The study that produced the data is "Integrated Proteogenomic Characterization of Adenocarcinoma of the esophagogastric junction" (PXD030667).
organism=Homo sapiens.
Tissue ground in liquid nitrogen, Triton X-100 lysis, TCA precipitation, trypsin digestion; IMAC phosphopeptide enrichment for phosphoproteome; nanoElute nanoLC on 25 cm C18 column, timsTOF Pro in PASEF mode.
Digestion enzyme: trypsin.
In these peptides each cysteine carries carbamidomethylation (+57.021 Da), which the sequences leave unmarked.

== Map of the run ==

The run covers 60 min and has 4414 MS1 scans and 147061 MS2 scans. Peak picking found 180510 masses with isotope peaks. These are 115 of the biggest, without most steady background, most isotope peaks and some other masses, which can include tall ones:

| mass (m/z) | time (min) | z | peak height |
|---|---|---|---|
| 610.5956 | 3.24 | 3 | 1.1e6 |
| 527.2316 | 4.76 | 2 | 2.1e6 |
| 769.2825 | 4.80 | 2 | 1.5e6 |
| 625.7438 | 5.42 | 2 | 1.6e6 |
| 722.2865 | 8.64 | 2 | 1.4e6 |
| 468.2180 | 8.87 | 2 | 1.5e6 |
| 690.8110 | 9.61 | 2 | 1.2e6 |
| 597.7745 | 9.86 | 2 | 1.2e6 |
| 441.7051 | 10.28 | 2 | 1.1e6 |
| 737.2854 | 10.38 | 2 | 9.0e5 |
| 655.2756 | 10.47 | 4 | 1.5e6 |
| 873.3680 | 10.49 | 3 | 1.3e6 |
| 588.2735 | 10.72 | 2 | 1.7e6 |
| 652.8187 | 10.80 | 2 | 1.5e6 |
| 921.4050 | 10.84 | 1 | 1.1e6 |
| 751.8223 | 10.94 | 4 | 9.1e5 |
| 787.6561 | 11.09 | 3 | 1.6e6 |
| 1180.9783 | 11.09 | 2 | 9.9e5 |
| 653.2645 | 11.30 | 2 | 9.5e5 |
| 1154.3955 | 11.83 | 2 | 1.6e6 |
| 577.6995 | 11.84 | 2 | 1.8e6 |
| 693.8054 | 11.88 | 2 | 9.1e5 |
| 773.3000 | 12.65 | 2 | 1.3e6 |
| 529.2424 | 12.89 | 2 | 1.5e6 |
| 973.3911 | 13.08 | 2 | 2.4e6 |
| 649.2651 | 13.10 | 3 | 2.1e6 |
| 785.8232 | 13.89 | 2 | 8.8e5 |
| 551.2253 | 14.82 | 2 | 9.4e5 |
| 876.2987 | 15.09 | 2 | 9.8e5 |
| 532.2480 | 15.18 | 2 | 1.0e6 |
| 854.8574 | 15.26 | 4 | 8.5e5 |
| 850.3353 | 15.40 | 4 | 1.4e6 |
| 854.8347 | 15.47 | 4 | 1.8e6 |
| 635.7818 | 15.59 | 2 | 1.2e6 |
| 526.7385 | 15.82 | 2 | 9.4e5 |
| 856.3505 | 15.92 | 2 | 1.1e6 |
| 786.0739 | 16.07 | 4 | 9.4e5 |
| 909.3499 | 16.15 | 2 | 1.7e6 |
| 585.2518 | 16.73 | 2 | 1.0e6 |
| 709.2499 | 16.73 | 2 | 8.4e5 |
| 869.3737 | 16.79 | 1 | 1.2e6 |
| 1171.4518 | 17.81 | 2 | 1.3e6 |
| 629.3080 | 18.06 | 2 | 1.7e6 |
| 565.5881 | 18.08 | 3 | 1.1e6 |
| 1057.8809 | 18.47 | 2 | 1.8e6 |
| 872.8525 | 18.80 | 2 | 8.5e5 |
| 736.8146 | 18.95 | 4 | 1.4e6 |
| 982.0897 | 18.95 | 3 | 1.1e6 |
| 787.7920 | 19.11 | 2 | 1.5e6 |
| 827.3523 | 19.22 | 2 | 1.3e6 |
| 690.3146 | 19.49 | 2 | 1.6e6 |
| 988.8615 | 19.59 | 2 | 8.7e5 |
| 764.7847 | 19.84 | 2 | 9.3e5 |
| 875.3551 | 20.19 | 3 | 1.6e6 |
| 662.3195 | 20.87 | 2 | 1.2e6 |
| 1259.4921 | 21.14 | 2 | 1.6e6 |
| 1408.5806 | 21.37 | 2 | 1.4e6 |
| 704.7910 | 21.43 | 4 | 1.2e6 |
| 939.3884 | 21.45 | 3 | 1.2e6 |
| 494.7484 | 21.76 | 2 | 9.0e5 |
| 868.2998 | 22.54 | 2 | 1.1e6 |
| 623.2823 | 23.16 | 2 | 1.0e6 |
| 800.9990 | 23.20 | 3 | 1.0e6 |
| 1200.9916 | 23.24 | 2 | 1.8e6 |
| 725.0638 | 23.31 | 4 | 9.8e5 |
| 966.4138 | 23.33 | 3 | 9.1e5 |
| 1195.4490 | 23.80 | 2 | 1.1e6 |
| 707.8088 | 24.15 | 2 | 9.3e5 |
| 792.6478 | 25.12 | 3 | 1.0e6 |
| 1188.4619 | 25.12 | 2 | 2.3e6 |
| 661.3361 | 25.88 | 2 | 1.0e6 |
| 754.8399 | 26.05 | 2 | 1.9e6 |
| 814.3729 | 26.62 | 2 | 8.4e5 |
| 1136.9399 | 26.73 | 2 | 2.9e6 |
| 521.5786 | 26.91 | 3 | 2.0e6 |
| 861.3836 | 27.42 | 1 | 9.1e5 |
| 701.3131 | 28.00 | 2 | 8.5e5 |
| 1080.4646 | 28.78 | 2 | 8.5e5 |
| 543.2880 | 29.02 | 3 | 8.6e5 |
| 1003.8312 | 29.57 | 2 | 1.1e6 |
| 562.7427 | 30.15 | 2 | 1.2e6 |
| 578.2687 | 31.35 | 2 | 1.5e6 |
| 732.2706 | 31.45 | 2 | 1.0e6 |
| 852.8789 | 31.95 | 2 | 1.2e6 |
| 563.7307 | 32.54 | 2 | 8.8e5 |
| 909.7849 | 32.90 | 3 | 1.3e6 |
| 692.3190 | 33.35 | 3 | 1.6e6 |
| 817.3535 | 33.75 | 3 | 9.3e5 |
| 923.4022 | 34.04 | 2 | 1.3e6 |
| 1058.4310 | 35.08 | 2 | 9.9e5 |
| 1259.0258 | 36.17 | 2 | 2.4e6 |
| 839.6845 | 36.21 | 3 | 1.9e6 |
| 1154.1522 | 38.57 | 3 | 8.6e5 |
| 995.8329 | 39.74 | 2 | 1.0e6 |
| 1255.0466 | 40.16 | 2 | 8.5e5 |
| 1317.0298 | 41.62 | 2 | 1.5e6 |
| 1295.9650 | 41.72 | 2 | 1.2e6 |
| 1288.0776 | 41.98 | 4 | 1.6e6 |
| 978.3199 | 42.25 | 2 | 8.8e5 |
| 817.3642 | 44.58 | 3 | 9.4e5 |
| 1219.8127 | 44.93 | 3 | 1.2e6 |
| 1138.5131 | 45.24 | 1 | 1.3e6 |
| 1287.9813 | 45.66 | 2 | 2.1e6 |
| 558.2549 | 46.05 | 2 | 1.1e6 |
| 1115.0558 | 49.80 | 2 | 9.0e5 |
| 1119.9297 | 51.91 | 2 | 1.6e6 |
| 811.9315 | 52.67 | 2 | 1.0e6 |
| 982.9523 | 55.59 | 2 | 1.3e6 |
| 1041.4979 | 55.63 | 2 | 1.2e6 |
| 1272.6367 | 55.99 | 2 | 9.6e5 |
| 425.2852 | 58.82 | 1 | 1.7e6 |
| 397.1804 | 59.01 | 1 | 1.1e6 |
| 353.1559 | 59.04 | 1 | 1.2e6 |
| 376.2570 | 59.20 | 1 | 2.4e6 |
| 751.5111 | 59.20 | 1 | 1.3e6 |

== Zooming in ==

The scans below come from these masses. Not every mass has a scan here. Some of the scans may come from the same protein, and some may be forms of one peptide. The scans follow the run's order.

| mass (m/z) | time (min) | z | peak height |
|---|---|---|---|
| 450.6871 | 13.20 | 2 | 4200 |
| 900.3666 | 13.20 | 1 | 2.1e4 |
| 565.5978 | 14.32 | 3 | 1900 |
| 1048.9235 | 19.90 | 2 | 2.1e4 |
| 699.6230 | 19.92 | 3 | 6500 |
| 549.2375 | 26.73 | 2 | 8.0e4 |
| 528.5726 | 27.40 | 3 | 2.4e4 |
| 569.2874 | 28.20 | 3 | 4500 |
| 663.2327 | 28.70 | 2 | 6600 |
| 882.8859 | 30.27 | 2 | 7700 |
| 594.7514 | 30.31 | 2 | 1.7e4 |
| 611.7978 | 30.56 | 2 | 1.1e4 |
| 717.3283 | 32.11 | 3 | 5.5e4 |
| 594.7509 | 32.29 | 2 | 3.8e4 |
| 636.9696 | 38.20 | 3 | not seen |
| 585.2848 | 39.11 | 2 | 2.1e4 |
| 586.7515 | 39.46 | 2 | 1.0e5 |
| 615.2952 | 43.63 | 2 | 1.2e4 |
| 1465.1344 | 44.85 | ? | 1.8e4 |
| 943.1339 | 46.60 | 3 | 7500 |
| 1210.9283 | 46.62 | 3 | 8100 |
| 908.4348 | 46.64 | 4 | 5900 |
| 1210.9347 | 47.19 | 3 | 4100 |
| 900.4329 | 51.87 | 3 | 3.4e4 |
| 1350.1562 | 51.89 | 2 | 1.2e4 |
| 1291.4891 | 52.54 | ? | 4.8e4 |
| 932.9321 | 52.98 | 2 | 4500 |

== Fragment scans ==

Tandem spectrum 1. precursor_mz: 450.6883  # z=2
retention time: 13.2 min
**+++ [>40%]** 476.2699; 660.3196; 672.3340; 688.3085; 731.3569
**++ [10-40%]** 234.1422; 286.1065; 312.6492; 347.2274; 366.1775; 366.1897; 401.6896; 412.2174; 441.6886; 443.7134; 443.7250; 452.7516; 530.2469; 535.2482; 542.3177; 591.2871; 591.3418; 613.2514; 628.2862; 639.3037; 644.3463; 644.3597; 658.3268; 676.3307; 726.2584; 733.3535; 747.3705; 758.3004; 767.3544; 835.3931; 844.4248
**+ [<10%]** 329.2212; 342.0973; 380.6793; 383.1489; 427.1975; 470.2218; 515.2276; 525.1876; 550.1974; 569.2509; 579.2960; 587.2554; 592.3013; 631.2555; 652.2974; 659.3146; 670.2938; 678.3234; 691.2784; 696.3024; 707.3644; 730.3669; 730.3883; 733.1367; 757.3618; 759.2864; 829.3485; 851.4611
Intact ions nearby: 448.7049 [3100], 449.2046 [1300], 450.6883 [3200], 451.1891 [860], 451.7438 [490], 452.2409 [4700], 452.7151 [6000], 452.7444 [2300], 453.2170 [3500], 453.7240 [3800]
Peak identities:
  234.1422 y2
  347.2274 y3
  476.2699 y4
  591.2871 y5
  758.3004 y6
  829.3485 y7
  329.2212 y3-H2O
  660.3196 y6-H3PO4
  731.3569 y7-H3PO4
  366.1775 y7-H3PO4²⁺
  569.2509 b6-H3PO4
  441.6886 prec-H2O²⁺
Putative peptide: AAS(ph)DELSK
Probability: 99%

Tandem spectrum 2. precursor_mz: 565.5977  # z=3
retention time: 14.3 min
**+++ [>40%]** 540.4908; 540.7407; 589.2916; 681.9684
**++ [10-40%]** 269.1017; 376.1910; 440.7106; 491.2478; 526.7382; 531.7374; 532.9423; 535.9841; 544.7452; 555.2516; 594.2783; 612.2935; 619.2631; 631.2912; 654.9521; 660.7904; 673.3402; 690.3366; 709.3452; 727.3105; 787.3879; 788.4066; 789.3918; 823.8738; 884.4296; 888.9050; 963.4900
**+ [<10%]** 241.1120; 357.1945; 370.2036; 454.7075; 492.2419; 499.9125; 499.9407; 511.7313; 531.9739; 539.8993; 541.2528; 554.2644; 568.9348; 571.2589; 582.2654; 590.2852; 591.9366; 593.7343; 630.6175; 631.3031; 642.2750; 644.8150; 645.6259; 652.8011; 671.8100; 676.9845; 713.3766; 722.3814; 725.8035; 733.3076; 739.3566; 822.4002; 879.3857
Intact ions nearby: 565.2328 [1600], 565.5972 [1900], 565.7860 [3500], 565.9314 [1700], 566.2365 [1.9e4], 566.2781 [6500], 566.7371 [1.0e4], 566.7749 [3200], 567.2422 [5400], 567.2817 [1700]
Peak identities:
  492.2419 y4
  589.2916 y5
  690.3366 y6
  787.3879 y7
  884.4296 y8
  491.2478 y9²⁺
  671.8100 y12²⁺
  454.7075 b8²⁺
  652.8011 b12²⁺
  963.4900 y9-H2O
  713.3766 b7-H3PO4
  357.1945 b7-H3PO4²⁺
  544.7452 b10-H2O²⁺
  532.9423 prec-H3PO4³⁺
Putative peptide: KHSPS(ph)PPPPTPTESR
Probability: 70%
Other candidates: KHS(ph)PSPPPPTPTESR, 30%

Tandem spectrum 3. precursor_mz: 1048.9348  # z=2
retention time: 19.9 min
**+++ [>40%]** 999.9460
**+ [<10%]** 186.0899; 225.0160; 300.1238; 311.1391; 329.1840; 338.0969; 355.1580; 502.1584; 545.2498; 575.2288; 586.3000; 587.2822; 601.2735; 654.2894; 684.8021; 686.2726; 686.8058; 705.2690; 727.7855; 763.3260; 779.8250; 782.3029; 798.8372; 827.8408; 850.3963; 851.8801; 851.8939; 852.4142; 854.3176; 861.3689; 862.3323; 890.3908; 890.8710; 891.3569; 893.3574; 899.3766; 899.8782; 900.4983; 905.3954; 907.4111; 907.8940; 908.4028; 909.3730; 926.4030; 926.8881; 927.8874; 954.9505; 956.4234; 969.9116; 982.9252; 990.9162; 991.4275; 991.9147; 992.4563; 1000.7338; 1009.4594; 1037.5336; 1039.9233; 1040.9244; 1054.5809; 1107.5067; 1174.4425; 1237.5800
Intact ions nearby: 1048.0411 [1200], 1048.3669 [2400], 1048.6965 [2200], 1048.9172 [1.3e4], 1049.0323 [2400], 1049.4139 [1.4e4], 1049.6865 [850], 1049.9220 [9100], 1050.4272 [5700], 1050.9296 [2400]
Peak identities:
  893.3574 y7
  899.3766 y14²⁺
  186.0899 b2
  654.2894 b6
  329.1840 y3-NH3
  850.3963 y14-H3PO4²⁺
  890.8710 y14-NH3²⁺
  907.4111 b8-NH3
  926.8881 b16-H3PO4²⁺
  999.9460 prec-H3PO4²⁺
  1039.9233 prec-H2O²⁺
  899.8782 y14²⁺+i
Putative peptide: ANNPEQNRLS(ph)ECEEQAK
Probability: 90%

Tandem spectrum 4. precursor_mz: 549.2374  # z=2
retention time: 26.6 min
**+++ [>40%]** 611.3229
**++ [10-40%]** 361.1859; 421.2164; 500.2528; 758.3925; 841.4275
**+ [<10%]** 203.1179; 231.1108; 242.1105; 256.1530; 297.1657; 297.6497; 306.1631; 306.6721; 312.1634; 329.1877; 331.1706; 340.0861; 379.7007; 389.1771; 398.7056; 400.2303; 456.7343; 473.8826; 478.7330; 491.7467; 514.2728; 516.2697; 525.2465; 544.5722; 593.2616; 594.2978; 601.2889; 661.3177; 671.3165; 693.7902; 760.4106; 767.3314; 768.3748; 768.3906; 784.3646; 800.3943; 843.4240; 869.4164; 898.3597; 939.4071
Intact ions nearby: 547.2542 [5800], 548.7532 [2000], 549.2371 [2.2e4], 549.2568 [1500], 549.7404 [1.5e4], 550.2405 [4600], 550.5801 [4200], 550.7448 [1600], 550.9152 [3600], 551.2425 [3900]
Peak identities:
  329.1877 y3
  400.2303 y4
  514.2728 y5
  611.3229 y6
  306.1631 y6²⁺
  758.3925 y7
  379.7007 y7²⁺
  939.4071 y8
  340.0861 b3
  312.1634 y3-NH3
  594.2978 y6-NH3
  297.6497 y6-NH3²⁺
  841.4275 y8-H3PO4
  421.2164 y8-H3PO4²⁺
  456.7343 y9-H3PO4²⁺
  242.1105 b3-H3PO4
  389.1771 b4-H3PO4
  671.3165 b7-H3PO4
  500.2528 prec-H3PO4²⁺
Putative peptide: SAT(ph)FPNAGPR
Probability: 99%

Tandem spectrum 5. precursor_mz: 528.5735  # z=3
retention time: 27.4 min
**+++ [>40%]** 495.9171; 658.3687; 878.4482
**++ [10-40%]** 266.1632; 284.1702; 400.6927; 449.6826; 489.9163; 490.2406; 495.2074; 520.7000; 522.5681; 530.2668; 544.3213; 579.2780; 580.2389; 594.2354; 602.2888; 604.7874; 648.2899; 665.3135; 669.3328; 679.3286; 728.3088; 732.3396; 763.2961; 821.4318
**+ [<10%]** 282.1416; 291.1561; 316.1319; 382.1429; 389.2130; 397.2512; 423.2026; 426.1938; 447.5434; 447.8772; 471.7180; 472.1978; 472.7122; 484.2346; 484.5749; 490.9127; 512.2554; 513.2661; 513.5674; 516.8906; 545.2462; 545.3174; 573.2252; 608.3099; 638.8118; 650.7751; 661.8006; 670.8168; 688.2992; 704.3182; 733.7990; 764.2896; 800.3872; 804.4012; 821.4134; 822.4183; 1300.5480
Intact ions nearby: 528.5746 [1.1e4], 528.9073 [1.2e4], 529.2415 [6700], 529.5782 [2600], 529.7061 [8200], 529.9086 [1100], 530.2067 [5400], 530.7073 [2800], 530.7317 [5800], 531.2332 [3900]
Peak identities:
  284.1702 y2
  397.2512 y3
  544.3213 y4
  658.3687 y5
  821.4318 y6
  878.4482 y7
  648.2899 y10²⁺
  728.3088 y11²⁺
  426.1938 b3
  763.2961 b6
  382.1429 b6²⁺
  520.7000 b8²⁺
  594.2354 b9²⁺
  1300.5480 b10
  650.7751 b10²⁺
  804.4012 y6-NH3
  679.3286 y11-H3PO4²⁺
  495.2074 b4-H3PO4
  665.3135 b6-H3PO4
  471.7180 b8-H3PO4²⁺
  545.2462 b9-H3PO4²⁺
  495.9171 prec-H3PO4³⁺
  522.5681 prec-H2O³⁺
  512.2554 int(NFIH)
Putative peptide: KCHS(ph)LGYNFIHK
Probability: 99%

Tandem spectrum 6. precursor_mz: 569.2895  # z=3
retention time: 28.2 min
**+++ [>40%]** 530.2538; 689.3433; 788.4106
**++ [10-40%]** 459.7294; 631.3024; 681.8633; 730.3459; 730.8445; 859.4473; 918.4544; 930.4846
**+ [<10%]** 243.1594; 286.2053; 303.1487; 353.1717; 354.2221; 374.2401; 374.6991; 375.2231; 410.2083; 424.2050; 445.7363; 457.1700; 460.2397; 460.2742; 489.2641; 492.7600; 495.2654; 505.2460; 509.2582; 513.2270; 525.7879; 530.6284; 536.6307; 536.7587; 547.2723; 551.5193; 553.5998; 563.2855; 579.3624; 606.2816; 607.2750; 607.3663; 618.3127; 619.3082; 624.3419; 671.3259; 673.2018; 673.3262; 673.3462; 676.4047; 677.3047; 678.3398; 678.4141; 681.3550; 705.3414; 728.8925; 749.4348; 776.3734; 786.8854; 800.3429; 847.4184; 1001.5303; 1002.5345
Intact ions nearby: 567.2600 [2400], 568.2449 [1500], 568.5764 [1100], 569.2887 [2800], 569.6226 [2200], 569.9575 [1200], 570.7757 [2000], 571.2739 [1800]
Peak identities:
  374.2401 y4
  489.2641 y5
  618.3127 y6
  689.3433 y7
  788.4106 y8
  859.4473 y9
  930.4846 y10
  1001.5303 y11
  606.2816 b5
  705.3414 b6
  353.1717 b6²⁺
  776.3734 b7
  847.4184 b8
  424.2050 b8²⁺
  918.4544 b9
  459.7294 b9²⁺
  509.2582 b10²⁺
  671.3259 y7-H2O
  492.7600 y11-NH3²⁺
  354.2221 b3-H3PO4
  607.3663 b6-H3PO4
  678.4141 b7-H3PO4
  749.4348 b8-H3PO4
  375.2231 b8-H3PO4²⁺
  460.2742 b10-H3PO4²⁺
  536.6307 prec-H3PO4³⁺
  563.2855 prec-H2O³⁺
  1002.5345 y11+i
Putative peptide: RKS(ph)PGVAAAVAEDGGLK
Probability: 99%

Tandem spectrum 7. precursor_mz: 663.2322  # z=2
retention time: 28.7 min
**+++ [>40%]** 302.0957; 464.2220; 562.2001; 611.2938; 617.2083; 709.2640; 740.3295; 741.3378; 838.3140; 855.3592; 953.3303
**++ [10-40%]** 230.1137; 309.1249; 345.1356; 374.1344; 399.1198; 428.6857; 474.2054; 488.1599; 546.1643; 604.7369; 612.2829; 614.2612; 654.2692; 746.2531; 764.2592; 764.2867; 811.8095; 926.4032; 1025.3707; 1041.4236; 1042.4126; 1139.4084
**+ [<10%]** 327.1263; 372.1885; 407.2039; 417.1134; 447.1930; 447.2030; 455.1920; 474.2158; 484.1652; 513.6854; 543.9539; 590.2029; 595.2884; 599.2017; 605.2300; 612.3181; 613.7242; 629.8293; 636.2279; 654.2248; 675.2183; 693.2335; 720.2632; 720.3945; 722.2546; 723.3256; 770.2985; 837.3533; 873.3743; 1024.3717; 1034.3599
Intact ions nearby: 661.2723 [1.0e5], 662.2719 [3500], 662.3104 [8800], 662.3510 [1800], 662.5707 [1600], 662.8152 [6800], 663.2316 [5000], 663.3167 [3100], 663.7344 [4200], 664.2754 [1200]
Peak identities:
  562.2001 y4
  709.2640 y5
  838.3140 y6
  953.3303 y7
  1024.3717 y8
  1139.4084 y9
  302.0957 b3
  488.1599 b5
  617.2083 b6
  764.2867 b7
  407.2039 y3-H3PO4
  464.2220 y4-H3PO4
  611.2938 y5-H3PO4
  740.3295 y6-H3PO4
  855.3592 y7-H3PO4
  926.4032 y8-H3PO4
  1041.4236 y9-H3PO4
  599.2017 b6-H2O
  746.2531 b7-H2O
  614.2612 prec-H3PO4²⁺
  654.2248 prec-H2O²⁺
  1025.3707 y8+i
Putative peptide: ADDADEFGYS(ph)R
Probability: 99%

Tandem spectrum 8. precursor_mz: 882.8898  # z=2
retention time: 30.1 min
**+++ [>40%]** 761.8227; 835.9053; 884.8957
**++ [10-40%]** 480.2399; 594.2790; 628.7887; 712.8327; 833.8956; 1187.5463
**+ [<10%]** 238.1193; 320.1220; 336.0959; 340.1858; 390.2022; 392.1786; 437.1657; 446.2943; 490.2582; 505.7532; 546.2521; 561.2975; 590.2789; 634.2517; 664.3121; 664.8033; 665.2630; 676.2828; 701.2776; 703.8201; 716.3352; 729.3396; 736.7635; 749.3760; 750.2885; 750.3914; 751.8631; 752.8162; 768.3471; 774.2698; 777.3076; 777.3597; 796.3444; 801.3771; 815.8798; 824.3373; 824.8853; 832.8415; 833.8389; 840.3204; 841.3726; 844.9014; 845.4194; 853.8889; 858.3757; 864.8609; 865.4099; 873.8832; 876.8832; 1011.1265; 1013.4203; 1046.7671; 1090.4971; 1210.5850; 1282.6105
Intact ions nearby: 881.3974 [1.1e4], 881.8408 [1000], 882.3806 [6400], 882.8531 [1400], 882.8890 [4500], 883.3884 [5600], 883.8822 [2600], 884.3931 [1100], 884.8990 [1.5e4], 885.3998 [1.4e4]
Peak identities:
  490.2582 y4
  561.2975 y5
  749.3760 y7
  1090.4971 y10
  1187.5463 y11
  594.2790 y11²⁺
  761.8227 y14²⁺
  340.1858 b3
  628.7887 y12-H3PO4²⁺
  664.3121 y13-H3PO4²⁺
  712.8327 y14-H3PO4²⁺
  752.8162 y14-H2O²⁺
  777.3597 y15-H3PO4²⁺
  480.2399 b5-H3PO4
  833.8956 prec-H3PO4²⁺
  873.8832 prec-H2O²⁺
  336.0959 int(PAS(ph))
Putative peptide: LEPAS(ph)PPEDTSAEVSR
Probability: 99%

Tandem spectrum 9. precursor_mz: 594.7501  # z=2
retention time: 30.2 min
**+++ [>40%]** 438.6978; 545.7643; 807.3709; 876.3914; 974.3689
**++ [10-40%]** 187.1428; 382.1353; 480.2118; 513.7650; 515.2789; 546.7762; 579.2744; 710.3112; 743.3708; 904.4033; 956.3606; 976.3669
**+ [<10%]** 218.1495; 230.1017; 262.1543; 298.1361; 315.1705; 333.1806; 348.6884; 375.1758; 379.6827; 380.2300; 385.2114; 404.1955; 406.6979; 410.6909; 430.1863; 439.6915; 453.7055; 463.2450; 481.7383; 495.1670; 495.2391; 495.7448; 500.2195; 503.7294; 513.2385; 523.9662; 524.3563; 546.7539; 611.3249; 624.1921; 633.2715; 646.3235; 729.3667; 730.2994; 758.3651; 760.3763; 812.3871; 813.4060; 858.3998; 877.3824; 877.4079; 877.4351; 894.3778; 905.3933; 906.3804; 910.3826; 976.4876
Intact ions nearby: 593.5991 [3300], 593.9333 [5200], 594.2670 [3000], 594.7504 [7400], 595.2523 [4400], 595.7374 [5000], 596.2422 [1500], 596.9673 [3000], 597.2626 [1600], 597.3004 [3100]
Peak identities:
  218.1495 y2
  333.1806 y3
  480.2118 y4
  579.2744 y5
  710.3112 y6
  807.3709 y7
  404.1955 y7²⁺
  974.3689 y8
  382.1353 b3
  315.1705 y3-H2O
  515.2789 y5-CH4SO
  646.3235 y6-CH4SO
  743.3708 y7-CH4SO
  876.3914 y8-H3PO4
  956.3606 y8-H2O
  438.6978 y8-H3PO4²⁺
  495.2391 y9-H3PO4²⁺
  611.3249 b6-H3PO4
  758.3651 b7-H3PO4
  187.1428 a2
  545.7643 prec-H3PO4²⁺
  495.1670 int(S(ph)PMV)
Putative peptide: TIS(ph)PMVM(ox)DAK
Probability: 99%

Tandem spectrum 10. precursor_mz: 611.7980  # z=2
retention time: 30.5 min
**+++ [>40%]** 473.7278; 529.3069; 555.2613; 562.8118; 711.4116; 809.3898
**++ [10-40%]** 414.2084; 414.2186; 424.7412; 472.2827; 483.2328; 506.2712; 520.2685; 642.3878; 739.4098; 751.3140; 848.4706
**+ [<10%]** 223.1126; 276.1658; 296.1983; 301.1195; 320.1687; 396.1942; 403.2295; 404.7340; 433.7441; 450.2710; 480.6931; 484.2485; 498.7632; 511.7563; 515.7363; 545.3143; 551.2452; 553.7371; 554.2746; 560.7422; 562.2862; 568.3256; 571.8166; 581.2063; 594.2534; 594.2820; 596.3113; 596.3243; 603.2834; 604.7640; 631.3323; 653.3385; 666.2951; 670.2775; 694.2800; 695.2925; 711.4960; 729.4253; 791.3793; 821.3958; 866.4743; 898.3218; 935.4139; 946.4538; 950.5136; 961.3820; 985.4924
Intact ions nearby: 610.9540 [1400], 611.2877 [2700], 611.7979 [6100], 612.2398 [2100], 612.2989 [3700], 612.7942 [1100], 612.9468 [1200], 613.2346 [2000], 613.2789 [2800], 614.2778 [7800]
Peak identities:
  276.1658 y2
  472.2827 y4
  529.3069 y5
  642.3878 y6
  809.3898 y7
  946.4538 y8
  473.7278 y8²⁺
  555.2613 y9²⁺
  414.2186 b3
  581.2063 b4
  751.3140 b6
  711.4116 y7-H3PO4
  791.3793 y7-H2O
  396.1942 y7-H2O²⁺
  848.4706 y8-H3PO4
  424.7412 y8-H3PO4²⁺
  506.2712 y9-H3PO4²⁺
  483.2328 b4-H3PO4
  596.3243 b5-H3PO4
  653.3385 b6-H3PO4
  950.5136 b9-H3PO4
  515.7363 b9-H2O²⁺
  562.8118 prec-H3PO4²⁺
  603.2834 prec-NH3²⁺
Putative peptide: LYHS(ph)LGPVTR
Probability: 99%

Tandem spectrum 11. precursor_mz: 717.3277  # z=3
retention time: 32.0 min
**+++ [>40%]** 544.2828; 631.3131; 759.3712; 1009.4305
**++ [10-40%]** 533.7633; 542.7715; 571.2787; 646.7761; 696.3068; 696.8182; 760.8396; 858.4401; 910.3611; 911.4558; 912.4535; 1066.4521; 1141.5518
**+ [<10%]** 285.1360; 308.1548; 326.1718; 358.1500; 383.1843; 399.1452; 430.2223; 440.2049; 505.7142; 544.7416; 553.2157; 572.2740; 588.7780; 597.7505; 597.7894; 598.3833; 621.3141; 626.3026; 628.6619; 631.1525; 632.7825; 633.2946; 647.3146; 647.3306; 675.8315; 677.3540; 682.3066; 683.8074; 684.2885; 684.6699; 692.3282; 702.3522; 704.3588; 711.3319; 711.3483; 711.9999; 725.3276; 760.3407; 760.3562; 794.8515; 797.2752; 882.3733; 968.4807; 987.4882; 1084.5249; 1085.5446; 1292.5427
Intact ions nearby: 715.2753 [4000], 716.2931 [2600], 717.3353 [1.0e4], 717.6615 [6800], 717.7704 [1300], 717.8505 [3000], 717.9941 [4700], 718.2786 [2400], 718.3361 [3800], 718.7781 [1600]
Peak identities:
  544.2828 y5
  631.3131 y6
  702.3522 y7
  759.3712 y8
  858.4401 y9
  987.4882 y10
  1084.5249 y11
  542.7715 y11²⁺
  1141.5518 y12
  571.2787 y12²⁺
  677.3540 y14²⁺
  553.2157 b5
  797.2752 b7
  399.1452 b7²⁺
  910.3611 b8
  1009.4305 b9
  1066.4521 b10
  1292.5427 b12
  646.7761 b12²⁺
  696.3068 b13²⁺
  760.3407 b15²⁺
  533.7633 y11-H2O²⁺
  911.4558 b9-H3PO4
  968.4807 b10-H3PO4
  597.7894 b12-H3PO4²⁺
  647.3306 b13-H3PO4²⁺
  675.8315 b14-H3PO4²⁺
  711.3483 b15-H3PO4²⁺
  794.8515 b16-H2O²⁺
  882.3733 a8
  684.6699 prec-H3PO4³⁺
  711.3319 prec-H2O³⁺
  326.1718 int(PEV)
Putative peptide: SAAS(ph)REDLVGPEVGASPQSGR
Probability: 50%
Other candidates: S(ph)AASREDLVGPEVGASPQSGR, 50%

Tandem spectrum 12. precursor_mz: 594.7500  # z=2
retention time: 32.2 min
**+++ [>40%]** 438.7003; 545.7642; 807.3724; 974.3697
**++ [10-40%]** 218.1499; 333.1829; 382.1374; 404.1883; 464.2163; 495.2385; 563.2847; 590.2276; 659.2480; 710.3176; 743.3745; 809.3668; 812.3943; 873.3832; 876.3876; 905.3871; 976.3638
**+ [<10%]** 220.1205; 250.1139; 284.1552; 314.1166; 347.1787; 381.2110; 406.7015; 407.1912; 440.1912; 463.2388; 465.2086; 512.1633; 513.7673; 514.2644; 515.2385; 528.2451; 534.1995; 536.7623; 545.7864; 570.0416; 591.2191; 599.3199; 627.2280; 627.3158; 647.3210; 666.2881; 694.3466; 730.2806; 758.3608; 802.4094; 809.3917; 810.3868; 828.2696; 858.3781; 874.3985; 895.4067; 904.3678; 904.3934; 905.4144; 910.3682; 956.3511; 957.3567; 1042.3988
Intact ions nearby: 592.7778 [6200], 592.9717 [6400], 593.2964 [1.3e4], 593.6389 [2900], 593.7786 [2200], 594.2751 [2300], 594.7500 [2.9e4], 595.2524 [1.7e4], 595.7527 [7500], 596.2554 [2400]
The same precursor as scan 9, but 2 min later. A modification may sit on another residue here, which would move the fragments between the two sites. Shared peaks include that scan's b3, y2, y6, y7, y7²⁺ and y8.
Peak identities:
  218.1499 y2
  464.2163 y4
  563.2847 y5
  710.3176 y6
  807.3724 y7
  404.1883 y7²⁺
  974.3697 y8
  382.1374 b3
  1042.3988 b9
  743.3745 y7-CH4SO
  876.3876 y8-H3PO4
  910.3682 y8-CH4SO
  956.3511 y8-H2O
  438.7003 y8-H3PO4²⁺
  495.2385 y9-H3PO4²⁺
  381.2110 b4-H3PO4
  528.2451 b5-H3PO4
  627.3158 b6-H3PO4
  758.3608 b7-H3PO4
  873.3832 b8-H3PO4
  545.7642 prec-H3PO4²⁺
  590.2276 int(PM(ox)VMD)
Putative peptide: TIS(ph)PM(ox)VMDAK
Probability: 99%

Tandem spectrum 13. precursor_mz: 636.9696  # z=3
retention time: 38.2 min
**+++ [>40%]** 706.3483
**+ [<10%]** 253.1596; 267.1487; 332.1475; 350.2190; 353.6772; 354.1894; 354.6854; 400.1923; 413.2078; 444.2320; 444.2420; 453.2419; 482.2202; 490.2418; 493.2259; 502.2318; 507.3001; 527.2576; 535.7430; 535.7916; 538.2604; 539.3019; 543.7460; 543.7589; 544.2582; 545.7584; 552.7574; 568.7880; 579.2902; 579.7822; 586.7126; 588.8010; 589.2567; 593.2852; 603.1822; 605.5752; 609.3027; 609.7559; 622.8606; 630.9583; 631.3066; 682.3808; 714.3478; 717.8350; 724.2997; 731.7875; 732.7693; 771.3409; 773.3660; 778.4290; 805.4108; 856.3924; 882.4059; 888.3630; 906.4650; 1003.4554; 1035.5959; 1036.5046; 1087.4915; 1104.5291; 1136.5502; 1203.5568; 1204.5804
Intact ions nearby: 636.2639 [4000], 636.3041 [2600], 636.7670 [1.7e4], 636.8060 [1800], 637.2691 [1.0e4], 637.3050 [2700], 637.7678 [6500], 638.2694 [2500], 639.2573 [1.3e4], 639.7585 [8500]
Peak identities:
  538.2604 y4
  609.3027 y5
  706.3483 y6
  353.6772 y6²⁺
  805.4108 y7
  906.4650 y8
  1136.5502 y10
  568.7880 y10²⁺
  773.3660 b7
  1003.4554 b9
  502.2318 b9²⁺
  552.7574 b10²⁺
  1203.5568 b11
  350.2190 b3-NH3
  507.3001 b5-H3PO4
  856.3924 b8-H2O
  453.2419 b9-H3PO4²⁺
  493.2259 b9-H2O²⁺
  1087.4915 b10-NH3
  593.2852 b11-H2O²⁺
  631.3066 prec-NH3³⁺
Putative peptide: IRPAS(ph)PATETVPAFSER
Probability: 90%

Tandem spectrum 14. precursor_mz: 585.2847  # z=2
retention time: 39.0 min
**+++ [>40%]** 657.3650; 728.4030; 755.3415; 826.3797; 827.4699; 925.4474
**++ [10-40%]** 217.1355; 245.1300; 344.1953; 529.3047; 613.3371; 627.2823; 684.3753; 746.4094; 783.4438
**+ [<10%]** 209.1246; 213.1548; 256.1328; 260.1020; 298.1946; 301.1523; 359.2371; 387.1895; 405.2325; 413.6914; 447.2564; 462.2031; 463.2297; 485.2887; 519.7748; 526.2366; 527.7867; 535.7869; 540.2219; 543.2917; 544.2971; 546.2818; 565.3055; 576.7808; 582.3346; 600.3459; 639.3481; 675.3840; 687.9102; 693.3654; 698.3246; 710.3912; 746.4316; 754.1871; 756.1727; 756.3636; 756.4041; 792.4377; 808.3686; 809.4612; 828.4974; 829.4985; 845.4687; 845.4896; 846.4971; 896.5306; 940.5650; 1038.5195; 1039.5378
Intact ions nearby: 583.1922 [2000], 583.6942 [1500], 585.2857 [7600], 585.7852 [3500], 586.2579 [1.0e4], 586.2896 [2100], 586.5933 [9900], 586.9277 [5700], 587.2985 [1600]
Peak identities:
  359.2371 y3
  526.2366 y4
  627.2823 y5
  698.3246 y6
  755.3415 y7
  826.3797 y8
  413.6914 y8²⁺
  925.4474 y9
  463.2297 y9²⁺
  1038.5195 y10
  519.7748 y10²⁺
  245.1300 b2
  344.1953 b3
  543.2917 b6
  529.3047 y5-H3PO4
  600.3459 y6-H3PO4
  657.3650 y7-H3PO4
  728.4030 y8-H3PO4
  808.3686 y8-H2O
  827.4699 y9-H3PO4
  940.5650 y10-H3PO4
  217.1355 a2
  576.7808 prec-NH3²⁺
Putative peptide: MLVAGATS(ph)IAR
Probability: 95%

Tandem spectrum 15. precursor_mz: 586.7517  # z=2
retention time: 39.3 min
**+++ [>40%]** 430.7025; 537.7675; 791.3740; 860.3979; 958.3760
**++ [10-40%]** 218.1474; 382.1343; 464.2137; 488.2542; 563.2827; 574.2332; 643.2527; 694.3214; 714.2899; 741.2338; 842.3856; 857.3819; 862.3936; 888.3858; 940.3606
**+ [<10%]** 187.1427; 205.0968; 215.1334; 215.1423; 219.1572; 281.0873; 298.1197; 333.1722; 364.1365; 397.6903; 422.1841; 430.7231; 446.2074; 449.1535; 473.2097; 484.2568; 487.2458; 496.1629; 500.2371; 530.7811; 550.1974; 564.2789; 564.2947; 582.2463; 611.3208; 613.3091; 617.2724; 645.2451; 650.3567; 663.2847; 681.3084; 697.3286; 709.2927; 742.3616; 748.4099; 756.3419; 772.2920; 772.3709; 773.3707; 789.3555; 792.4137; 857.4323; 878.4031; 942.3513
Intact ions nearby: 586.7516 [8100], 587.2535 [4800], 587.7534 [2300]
Against scan 12, this peptide measures about 16.00 Da lighter. Shared peaks include that scan's b3, y2, y4 and y5. Shifted by that mass: that scan's y6 to 694.3214, y7 to 791.3740, y8 to 958.3760.
Peak identities:
  218.1474 y2
  333.1722 y3
  464.2137 y4
  563.2827 y5
  694.3214 y6
  791.3740 y7
  958.3760 y8
  382.1343 b3
  709.2927 b6
  446.2074 y4-H2O
  773.3707 y7-H2O
  860.3979 y8-H3PO4
  940.3606 y8-H2O
  430.7025 y8-H3PO4²⁺
  487.2458 y9-H3PO4²⁺
  611.3208 b6-H3PO4
  742.3616 b7-H3PO4
  857.3819 b8-H3PO4
  187.1427 a2
  537.7675 prec-H3PO4²⁺
  281.0873 int(IS(ph))
  574.2332 int(PMVMD)
Putative peptide: TIS(ph)PMVMDAK
Probability: 99%

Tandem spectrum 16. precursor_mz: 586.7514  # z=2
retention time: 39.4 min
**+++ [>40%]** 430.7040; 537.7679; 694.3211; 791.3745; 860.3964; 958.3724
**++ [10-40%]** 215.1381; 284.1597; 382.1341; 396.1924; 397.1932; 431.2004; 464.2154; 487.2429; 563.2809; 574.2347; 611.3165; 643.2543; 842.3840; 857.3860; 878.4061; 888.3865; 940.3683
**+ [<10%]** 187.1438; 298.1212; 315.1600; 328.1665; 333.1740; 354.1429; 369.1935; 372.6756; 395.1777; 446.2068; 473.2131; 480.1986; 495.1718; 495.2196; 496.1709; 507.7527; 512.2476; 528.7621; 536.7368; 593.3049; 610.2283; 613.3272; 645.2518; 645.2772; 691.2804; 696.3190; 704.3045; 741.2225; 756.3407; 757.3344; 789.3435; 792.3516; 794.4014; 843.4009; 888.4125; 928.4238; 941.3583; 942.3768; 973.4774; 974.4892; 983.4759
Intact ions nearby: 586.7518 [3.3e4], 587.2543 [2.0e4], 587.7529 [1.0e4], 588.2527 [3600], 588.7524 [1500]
The same precursor as scan 15 and at about the same time. The peaks in common include scan 15's b3, y3, y4, y5, y6, y7 and y8.
Peak identities:
  333.1740 y3
  464.2154 y4
  563.2809 y5
  694.3211 y6
  791.3745 y7
  396.1924 y7²⁺
  958.3724 y8
  215.1381 b2
  382.1341 b3
  610.2283 b5
  315.1600 y3-H2O
  446.2068 y4-H2O
  860.3964 y8-H3PO4
  940.3683 y8-H2O
  430.7040 y8-H3PO4²⁺
  973.4774 y9-H3PO4
  487.2429 y9-H3PO4²⁺
  284.1597 b3-H3PO4
  512.2476 b5-H3PO4
  611.3165 b6-H3PO4
  691.2804 b6-H2O
  857.3860 b8-H3PO4
  928.4238 b9-H3PO4
  187.1438 a2
  354.1429 a3
  537.7679 prec-H3PO4²⁺
  328.1665 int(PMV)
  574.2347 int(PMVMD)
  974.4892 y9-H3PO4+i
Putative peptide: TIS(ph)PMVMDAK
Probability: 99%

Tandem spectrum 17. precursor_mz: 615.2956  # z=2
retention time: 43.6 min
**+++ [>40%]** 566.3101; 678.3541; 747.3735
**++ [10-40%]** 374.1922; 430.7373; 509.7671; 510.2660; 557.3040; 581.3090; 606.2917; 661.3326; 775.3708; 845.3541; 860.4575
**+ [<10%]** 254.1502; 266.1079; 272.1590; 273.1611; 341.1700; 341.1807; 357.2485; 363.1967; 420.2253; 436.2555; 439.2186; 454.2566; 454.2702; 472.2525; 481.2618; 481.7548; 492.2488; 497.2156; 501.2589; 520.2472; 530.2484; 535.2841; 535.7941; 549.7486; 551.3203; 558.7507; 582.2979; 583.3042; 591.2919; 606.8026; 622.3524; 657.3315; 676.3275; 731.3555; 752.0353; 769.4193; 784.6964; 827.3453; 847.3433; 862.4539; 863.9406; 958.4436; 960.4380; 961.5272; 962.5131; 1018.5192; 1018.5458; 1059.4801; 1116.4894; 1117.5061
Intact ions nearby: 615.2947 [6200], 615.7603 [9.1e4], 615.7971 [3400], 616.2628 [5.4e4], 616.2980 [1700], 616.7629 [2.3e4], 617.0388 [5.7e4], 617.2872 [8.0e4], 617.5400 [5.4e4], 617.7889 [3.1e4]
Peak identities:
  363.1967 y3
  510.2660 y4
  581.3090 y5
  678.3541 y6
  845.3541 y7
  958.4436 y8
  1059.4801 y9
  530.2484 y9²⁺
  1116.4894 y10
  558.7507 y10²⁺
  272.1590 b3
  492.2488 y4-H2O
  661.3326 y6-NH3
  747.3735 y7-H3PO4
  827.3453 y7-H2O
  374.1922 y7-H3PO4²⁺
  860.4575 y8-H3PO4
  430.7373 y8-H3PO4²⁺
  481.2618 y9-H3PO4²⁺
  1018.5192 y10-H3PO4
  509.7671 y10-H3PO4²⁺
  549.7486 y10-H2O²⁺
  254.1502 b3-H2O
  454.2702 b5-H3PO4
  551.3203 b6-H3PO4
  622.3524 b7-H3PO4
  769.4193 b8-H3PO4
  566.3101 prec-H3PO4²⁺
  606.2917 prec-H2O²⁺
Putative peptide: LGTLS(ph)PAFSTR
Probability: 99%

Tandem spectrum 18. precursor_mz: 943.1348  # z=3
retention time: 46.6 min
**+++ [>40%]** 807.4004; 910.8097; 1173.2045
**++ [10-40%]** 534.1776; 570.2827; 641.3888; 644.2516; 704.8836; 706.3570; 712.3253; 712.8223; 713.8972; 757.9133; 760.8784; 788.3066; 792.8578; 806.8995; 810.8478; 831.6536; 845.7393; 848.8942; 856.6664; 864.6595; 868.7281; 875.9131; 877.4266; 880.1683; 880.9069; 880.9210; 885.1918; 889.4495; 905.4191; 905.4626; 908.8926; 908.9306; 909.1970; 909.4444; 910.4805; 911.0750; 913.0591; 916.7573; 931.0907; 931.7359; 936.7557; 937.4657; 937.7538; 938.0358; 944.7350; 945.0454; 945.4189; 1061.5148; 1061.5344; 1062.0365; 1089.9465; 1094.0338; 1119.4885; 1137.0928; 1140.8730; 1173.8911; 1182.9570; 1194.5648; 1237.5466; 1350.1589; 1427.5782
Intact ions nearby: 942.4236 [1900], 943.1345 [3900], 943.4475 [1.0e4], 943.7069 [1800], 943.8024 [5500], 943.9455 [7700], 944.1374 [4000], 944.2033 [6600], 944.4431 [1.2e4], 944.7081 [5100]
Peak identities: no assignments
Putative peptide: unidentified

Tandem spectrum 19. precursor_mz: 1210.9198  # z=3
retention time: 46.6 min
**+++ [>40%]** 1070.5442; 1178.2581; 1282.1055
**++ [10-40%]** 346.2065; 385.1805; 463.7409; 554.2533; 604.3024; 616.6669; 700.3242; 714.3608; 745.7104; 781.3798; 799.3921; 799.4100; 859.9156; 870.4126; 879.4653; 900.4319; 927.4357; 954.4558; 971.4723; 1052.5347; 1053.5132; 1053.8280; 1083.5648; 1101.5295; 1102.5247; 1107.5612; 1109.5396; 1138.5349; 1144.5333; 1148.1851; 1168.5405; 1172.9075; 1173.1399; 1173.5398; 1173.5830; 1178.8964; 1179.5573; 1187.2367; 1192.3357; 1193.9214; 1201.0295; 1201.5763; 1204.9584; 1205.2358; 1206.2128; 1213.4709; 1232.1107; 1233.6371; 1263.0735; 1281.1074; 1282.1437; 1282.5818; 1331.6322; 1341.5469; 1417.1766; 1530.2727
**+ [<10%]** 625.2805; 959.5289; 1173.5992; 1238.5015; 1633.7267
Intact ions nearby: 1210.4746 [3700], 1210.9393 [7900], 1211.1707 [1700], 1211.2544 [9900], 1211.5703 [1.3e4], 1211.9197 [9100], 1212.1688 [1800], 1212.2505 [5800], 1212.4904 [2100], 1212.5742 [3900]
Peak identities:
  714.3608 y7
  879.4653 y17²⁺
  1083.5648 y21²⁺
  1281.1074 y24²⁺
  1101.5295 y31³⁺
  700.3242 b6
  799.3921 b7
  900.4319 b8
  971.4723 b9
  1070.5442 b10
  1232.1107 y24-H3PO4²⁺
  781.3798 b7-H2O
  954.4558 b9-NH3
  1052.5347 b10-H2O
  1053.5132 b10-NH3
  1178.2581 prec-H3PO4³⁺
  1205.2358 prec-NH3³⁺
  385.1805 int(QQQ)
Putative peptide: SLQQQDVTAVPMS(ph)PSSHSPEGRPPPLLPGGPVCK
Probability: 60%

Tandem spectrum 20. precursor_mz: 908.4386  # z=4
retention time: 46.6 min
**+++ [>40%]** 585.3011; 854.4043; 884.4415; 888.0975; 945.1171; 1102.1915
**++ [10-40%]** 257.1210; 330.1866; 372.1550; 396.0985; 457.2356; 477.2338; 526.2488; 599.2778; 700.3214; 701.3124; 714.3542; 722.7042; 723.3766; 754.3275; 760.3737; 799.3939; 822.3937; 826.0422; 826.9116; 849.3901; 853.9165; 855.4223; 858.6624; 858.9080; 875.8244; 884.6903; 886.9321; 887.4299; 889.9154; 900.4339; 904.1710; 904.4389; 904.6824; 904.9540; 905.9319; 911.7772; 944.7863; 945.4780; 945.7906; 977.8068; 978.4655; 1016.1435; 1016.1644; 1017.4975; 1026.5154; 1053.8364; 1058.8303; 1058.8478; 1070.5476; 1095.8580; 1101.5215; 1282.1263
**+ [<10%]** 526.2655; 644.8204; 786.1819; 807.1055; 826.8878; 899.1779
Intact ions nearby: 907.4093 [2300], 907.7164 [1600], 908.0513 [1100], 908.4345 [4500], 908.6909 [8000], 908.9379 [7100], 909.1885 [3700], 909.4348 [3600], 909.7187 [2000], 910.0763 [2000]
Peak identities:
  714.3542 y7
  722.7042 y21³⁺
  854.4043 y24³⁺
  887.4299 y25³⁺
  944.7863 y27³⁺
  977.8068 y28³⁺
  1016.1644 y29³⁺
  1058.8478 y30³⁺
  1101.5215 y31³⁺
  457.2356 b4
  585.3011 b5
  700.3214 b6
  799.3939 b7
  900.4339 b8
  1070.5476 b10
  1026.5154 y20-NH3²⁺
  904.1710 prec-NH3⁴⁺
  396.0985 int(PMS(ph))
Putative peptide: SLQQQDVTAVPMS(ph)PSSHSPEGRPPPLLPGGPVCK
Probability: 45%
Other candidates: SLQQQDVTAVPMSPSSHS(ph)PEGRPPPLLPGGPVCK, 25%; SLQQQDVTAVPMSPS(ph)SHSPEGRPPPLLPGGPVCK, 10%; SLQQQDVTAVPMSPSS(ph)HSPEGRPPPLLPGGPVCK, 5%

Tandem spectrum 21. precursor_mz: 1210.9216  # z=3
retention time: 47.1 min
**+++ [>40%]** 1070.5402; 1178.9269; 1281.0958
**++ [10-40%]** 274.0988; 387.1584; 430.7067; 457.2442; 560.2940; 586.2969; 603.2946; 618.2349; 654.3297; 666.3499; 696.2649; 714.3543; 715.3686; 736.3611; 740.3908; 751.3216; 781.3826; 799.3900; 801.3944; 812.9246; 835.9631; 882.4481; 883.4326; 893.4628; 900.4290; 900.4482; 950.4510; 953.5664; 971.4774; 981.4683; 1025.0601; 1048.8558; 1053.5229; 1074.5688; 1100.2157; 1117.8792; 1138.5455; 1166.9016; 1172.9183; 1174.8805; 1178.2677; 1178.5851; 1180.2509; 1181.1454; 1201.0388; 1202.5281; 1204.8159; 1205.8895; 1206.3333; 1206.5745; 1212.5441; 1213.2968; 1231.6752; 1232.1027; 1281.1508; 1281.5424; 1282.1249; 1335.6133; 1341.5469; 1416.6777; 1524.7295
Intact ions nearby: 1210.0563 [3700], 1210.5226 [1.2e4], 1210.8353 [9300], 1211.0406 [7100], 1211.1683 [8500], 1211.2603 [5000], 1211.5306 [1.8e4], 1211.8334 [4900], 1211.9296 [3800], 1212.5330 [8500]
Peak identities:
  560.2940 y5
  714.3543 y7
  1231.6752 y12
  835.9631 y16²⁺
  1281.0958 y24²⁺
  1416.6777 y27²⁺
  457.2442 b4
  799.3900 b7
  900.4482 b8
  971.4774 b9
  1070.5402 b10
  1074.5688 y21-H3PO4²⁺
  1232.1027 y24-H3PO4²⁺
  781.3826 b7-H2O
  882.4481 b8-H2O
  883.4326 b8-NH3
  1053.5229 b10-NH3
  1178.2677 prec-H3PO4³⁺
Putative peptide: SLQQQDVTAVPMSPSSHS(ph)PEGRPPPLLPGGPVCK
Probability: 55%
Other candidates: SLQQQDVTAVPMSPSS(ph)HSPEGRPPPLLPGGPVCK, 15%; SLQQQDVTAVPMSPS(ph)SHSPEGRPPPLLPGGPVCK, 10%; SLQQQDVTAVPMS(ph)PSSHSPEGRPPPLLPGGPVCK, 10%

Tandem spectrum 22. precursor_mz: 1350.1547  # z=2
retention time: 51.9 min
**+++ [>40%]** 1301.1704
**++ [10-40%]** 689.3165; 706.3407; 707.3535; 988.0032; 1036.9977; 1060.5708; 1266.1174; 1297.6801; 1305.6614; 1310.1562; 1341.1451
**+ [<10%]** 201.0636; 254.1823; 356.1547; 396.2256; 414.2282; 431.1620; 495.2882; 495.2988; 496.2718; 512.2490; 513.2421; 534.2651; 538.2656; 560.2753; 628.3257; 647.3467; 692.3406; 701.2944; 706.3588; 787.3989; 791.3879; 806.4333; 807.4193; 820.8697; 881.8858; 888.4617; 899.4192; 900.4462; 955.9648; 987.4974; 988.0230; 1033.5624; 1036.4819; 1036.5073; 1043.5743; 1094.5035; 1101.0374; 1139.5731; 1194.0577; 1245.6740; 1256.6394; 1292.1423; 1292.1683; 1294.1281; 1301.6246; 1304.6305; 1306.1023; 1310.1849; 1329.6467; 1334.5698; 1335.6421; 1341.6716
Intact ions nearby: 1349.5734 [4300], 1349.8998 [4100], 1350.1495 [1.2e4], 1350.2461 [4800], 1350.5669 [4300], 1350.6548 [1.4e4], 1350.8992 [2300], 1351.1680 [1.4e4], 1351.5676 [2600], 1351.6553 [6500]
Peak identities:
  538.2656 y4
  706.3588 y6
  1304.6305 y12
  1036.5073 y18²⁺
  1194.0577 y21²⁺
  414.2282 b4
  628.3257 b6
  791.3879 b7
  1060.5708 b9
  689.3165 y6-NH3
  787.3989 y7-H2O
  888.4617 y8-H2O
  987.4974 y18-H3PO4²⁺
  396.2256 b4-H2O
  495.2882 b5-H2O
  496.2718 b5-NH3
  1297.6801 b12-H3PO4
  1036.9977 b19-H2O²⁺
  1301.1704 prec-H3PO4²⁺
  1341.1451 prec-H2O²⁺
Putative peptide: VNVTVDYIRPAS(ph)PATETVPAFSER
Probability: 90%

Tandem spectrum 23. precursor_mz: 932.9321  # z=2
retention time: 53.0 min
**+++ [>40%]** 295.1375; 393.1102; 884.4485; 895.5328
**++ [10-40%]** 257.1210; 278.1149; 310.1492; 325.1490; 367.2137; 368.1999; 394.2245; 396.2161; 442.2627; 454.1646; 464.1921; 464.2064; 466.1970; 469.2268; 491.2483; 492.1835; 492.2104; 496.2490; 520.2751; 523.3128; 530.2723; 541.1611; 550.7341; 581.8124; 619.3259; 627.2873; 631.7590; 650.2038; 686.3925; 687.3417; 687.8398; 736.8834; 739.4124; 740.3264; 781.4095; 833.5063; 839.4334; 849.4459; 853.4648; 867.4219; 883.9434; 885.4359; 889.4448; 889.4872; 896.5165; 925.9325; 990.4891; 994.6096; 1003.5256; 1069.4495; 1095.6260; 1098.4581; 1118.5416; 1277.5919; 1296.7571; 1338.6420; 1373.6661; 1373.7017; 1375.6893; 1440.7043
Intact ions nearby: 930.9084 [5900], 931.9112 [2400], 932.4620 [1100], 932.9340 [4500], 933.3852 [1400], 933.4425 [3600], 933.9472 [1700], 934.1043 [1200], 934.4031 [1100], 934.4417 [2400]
Peak identities:
  520.2751 y4
  1373.7017 y12
  687.3417 y12²⁺
  736.8834 y13²⁺
  849.4459 y15²⁺
  393.1102 b3
  492.1835 b4
  295.1375 b3-H3PO4
  889.4448 b9-H3PO4
  464.1921 a4
  883.9434 prec-H3PO4²⁺
  496.2490 int(PAAQQ)
  627.2873 int(PAAQQM)
  687.8398 y12²⁺+i
  884.4485 prec-H3PO4²⁺+i
Putative peptide: S(ph)PQVPAAQQMLNFPEK
Probability: 90%

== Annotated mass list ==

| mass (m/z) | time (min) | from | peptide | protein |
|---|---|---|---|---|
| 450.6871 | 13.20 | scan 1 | AAS(ph)DELSK | VCL |
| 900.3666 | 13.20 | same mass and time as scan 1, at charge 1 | AAS(ph)DELSK | VCL |
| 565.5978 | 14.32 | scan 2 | KHSPS(ph)PPPPTPTESR (site uncertain) | SMARCC1 |
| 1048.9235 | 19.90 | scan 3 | ANNPEQNRLS(ph)ECEEQAK | SND1 |
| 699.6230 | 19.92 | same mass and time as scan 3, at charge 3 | ANNPEQNRLS(ph)ECEEQAK | SND1 |
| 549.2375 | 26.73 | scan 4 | SAT(ph)FPNAGPR | RALGPS2 |
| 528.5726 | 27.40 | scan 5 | KCHS(ph)LGYNFIHK | RALGPS2 |
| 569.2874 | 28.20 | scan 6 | RKS(ph)PGVAAAVAEDGGLK | DCUN1D5 |
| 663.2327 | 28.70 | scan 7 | ADDADEFGYS(ph)R | SND1 |
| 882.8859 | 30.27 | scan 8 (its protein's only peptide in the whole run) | LEPAS(ph)PPEDTSAEVSR | GTF2IRD1 (rests on one peptide) |
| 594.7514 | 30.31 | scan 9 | TIS(ph)PMVM(ox)DAK | VCL |
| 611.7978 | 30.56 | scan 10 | LYHS(ph)LGPVTR | RALGPS2 |
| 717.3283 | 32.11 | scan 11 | SAAS(ph)REDLVGPEVGASPQSGR (site uncertain) | RALGPS2 |
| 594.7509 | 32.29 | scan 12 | TIS(ph)PM(ox)VMDAK | VCL |
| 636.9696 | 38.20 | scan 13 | IRPAS(ph)PATETVPAFSER | SND1 |
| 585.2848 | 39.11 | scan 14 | MLVAGATS(ph)IAR | VCL |
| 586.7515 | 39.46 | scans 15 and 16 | TIS(ph)PMVMDAK | VCL |
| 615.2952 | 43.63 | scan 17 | LGTLS(ph)PAFSTR | SND1 |
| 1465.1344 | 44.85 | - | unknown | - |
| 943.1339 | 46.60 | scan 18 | unknown | - |
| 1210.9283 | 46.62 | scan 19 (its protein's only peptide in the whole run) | SLQQQDVTAVPMS(ph)PSSHSPEGRPPPLLPGGPVCK (uncertain) | HDAC10, if the peptide is right (rests on one peptide) |
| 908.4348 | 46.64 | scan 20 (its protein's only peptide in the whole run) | SLQQQDVTAVPMS(ph)PSSHSPEGRPPPLLPGGPVCK (site uncertain) | HDAC10 (rests on one peptide) |
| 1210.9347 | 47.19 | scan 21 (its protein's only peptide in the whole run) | SLQQQDVTAVPMSPSSHS(ph)PEGRPPPLLPGGPVCK (site uncertain) | HDAC10 (rests on one peptide) |
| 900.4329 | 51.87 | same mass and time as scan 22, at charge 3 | VNVTVDYIRPAS(ph)PATETVPAFSER | SND1 |
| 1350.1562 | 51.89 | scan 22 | VNVTVDYIRPAS(ph)PATETVPAFSER | SND1 |
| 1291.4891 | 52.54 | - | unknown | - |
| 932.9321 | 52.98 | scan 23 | S(ph)PQVPAAQQMLNFPEK | SMARCC1 |

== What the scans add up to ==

- Scans 1, 9, 12, 14, 15 and 16: 3 peptides of Vinculin (VCL, P18206). These scans cover residues 748-758 and 785-802 of its 1134 residues.
- Scans 2 and 23: 2 peptides of SWI/SNF complex subunit SMARCC1 (SMARCC1, Q92922). These scans cover residues 326-340 and 573-588 of its 1105 residues.
- Scans 3, 7, 13, 17 and 22: 5 peptides of Staphylococcal nuclease domain-containing protein 1 (SND1, Q7KZF4). These scans cover residues 141-157, 415-438, 777-787 and 900-910 of its 910 residues.
- Scans 4, 5, 10 and 11: 4 peptides of Ras-specific guanine nucleotide-releasing factor RalGPS2 (RALGPS2, Q86X27). These scans cover residues 293-313, 340-351, 359-368 and 419-428 of its 583 residues.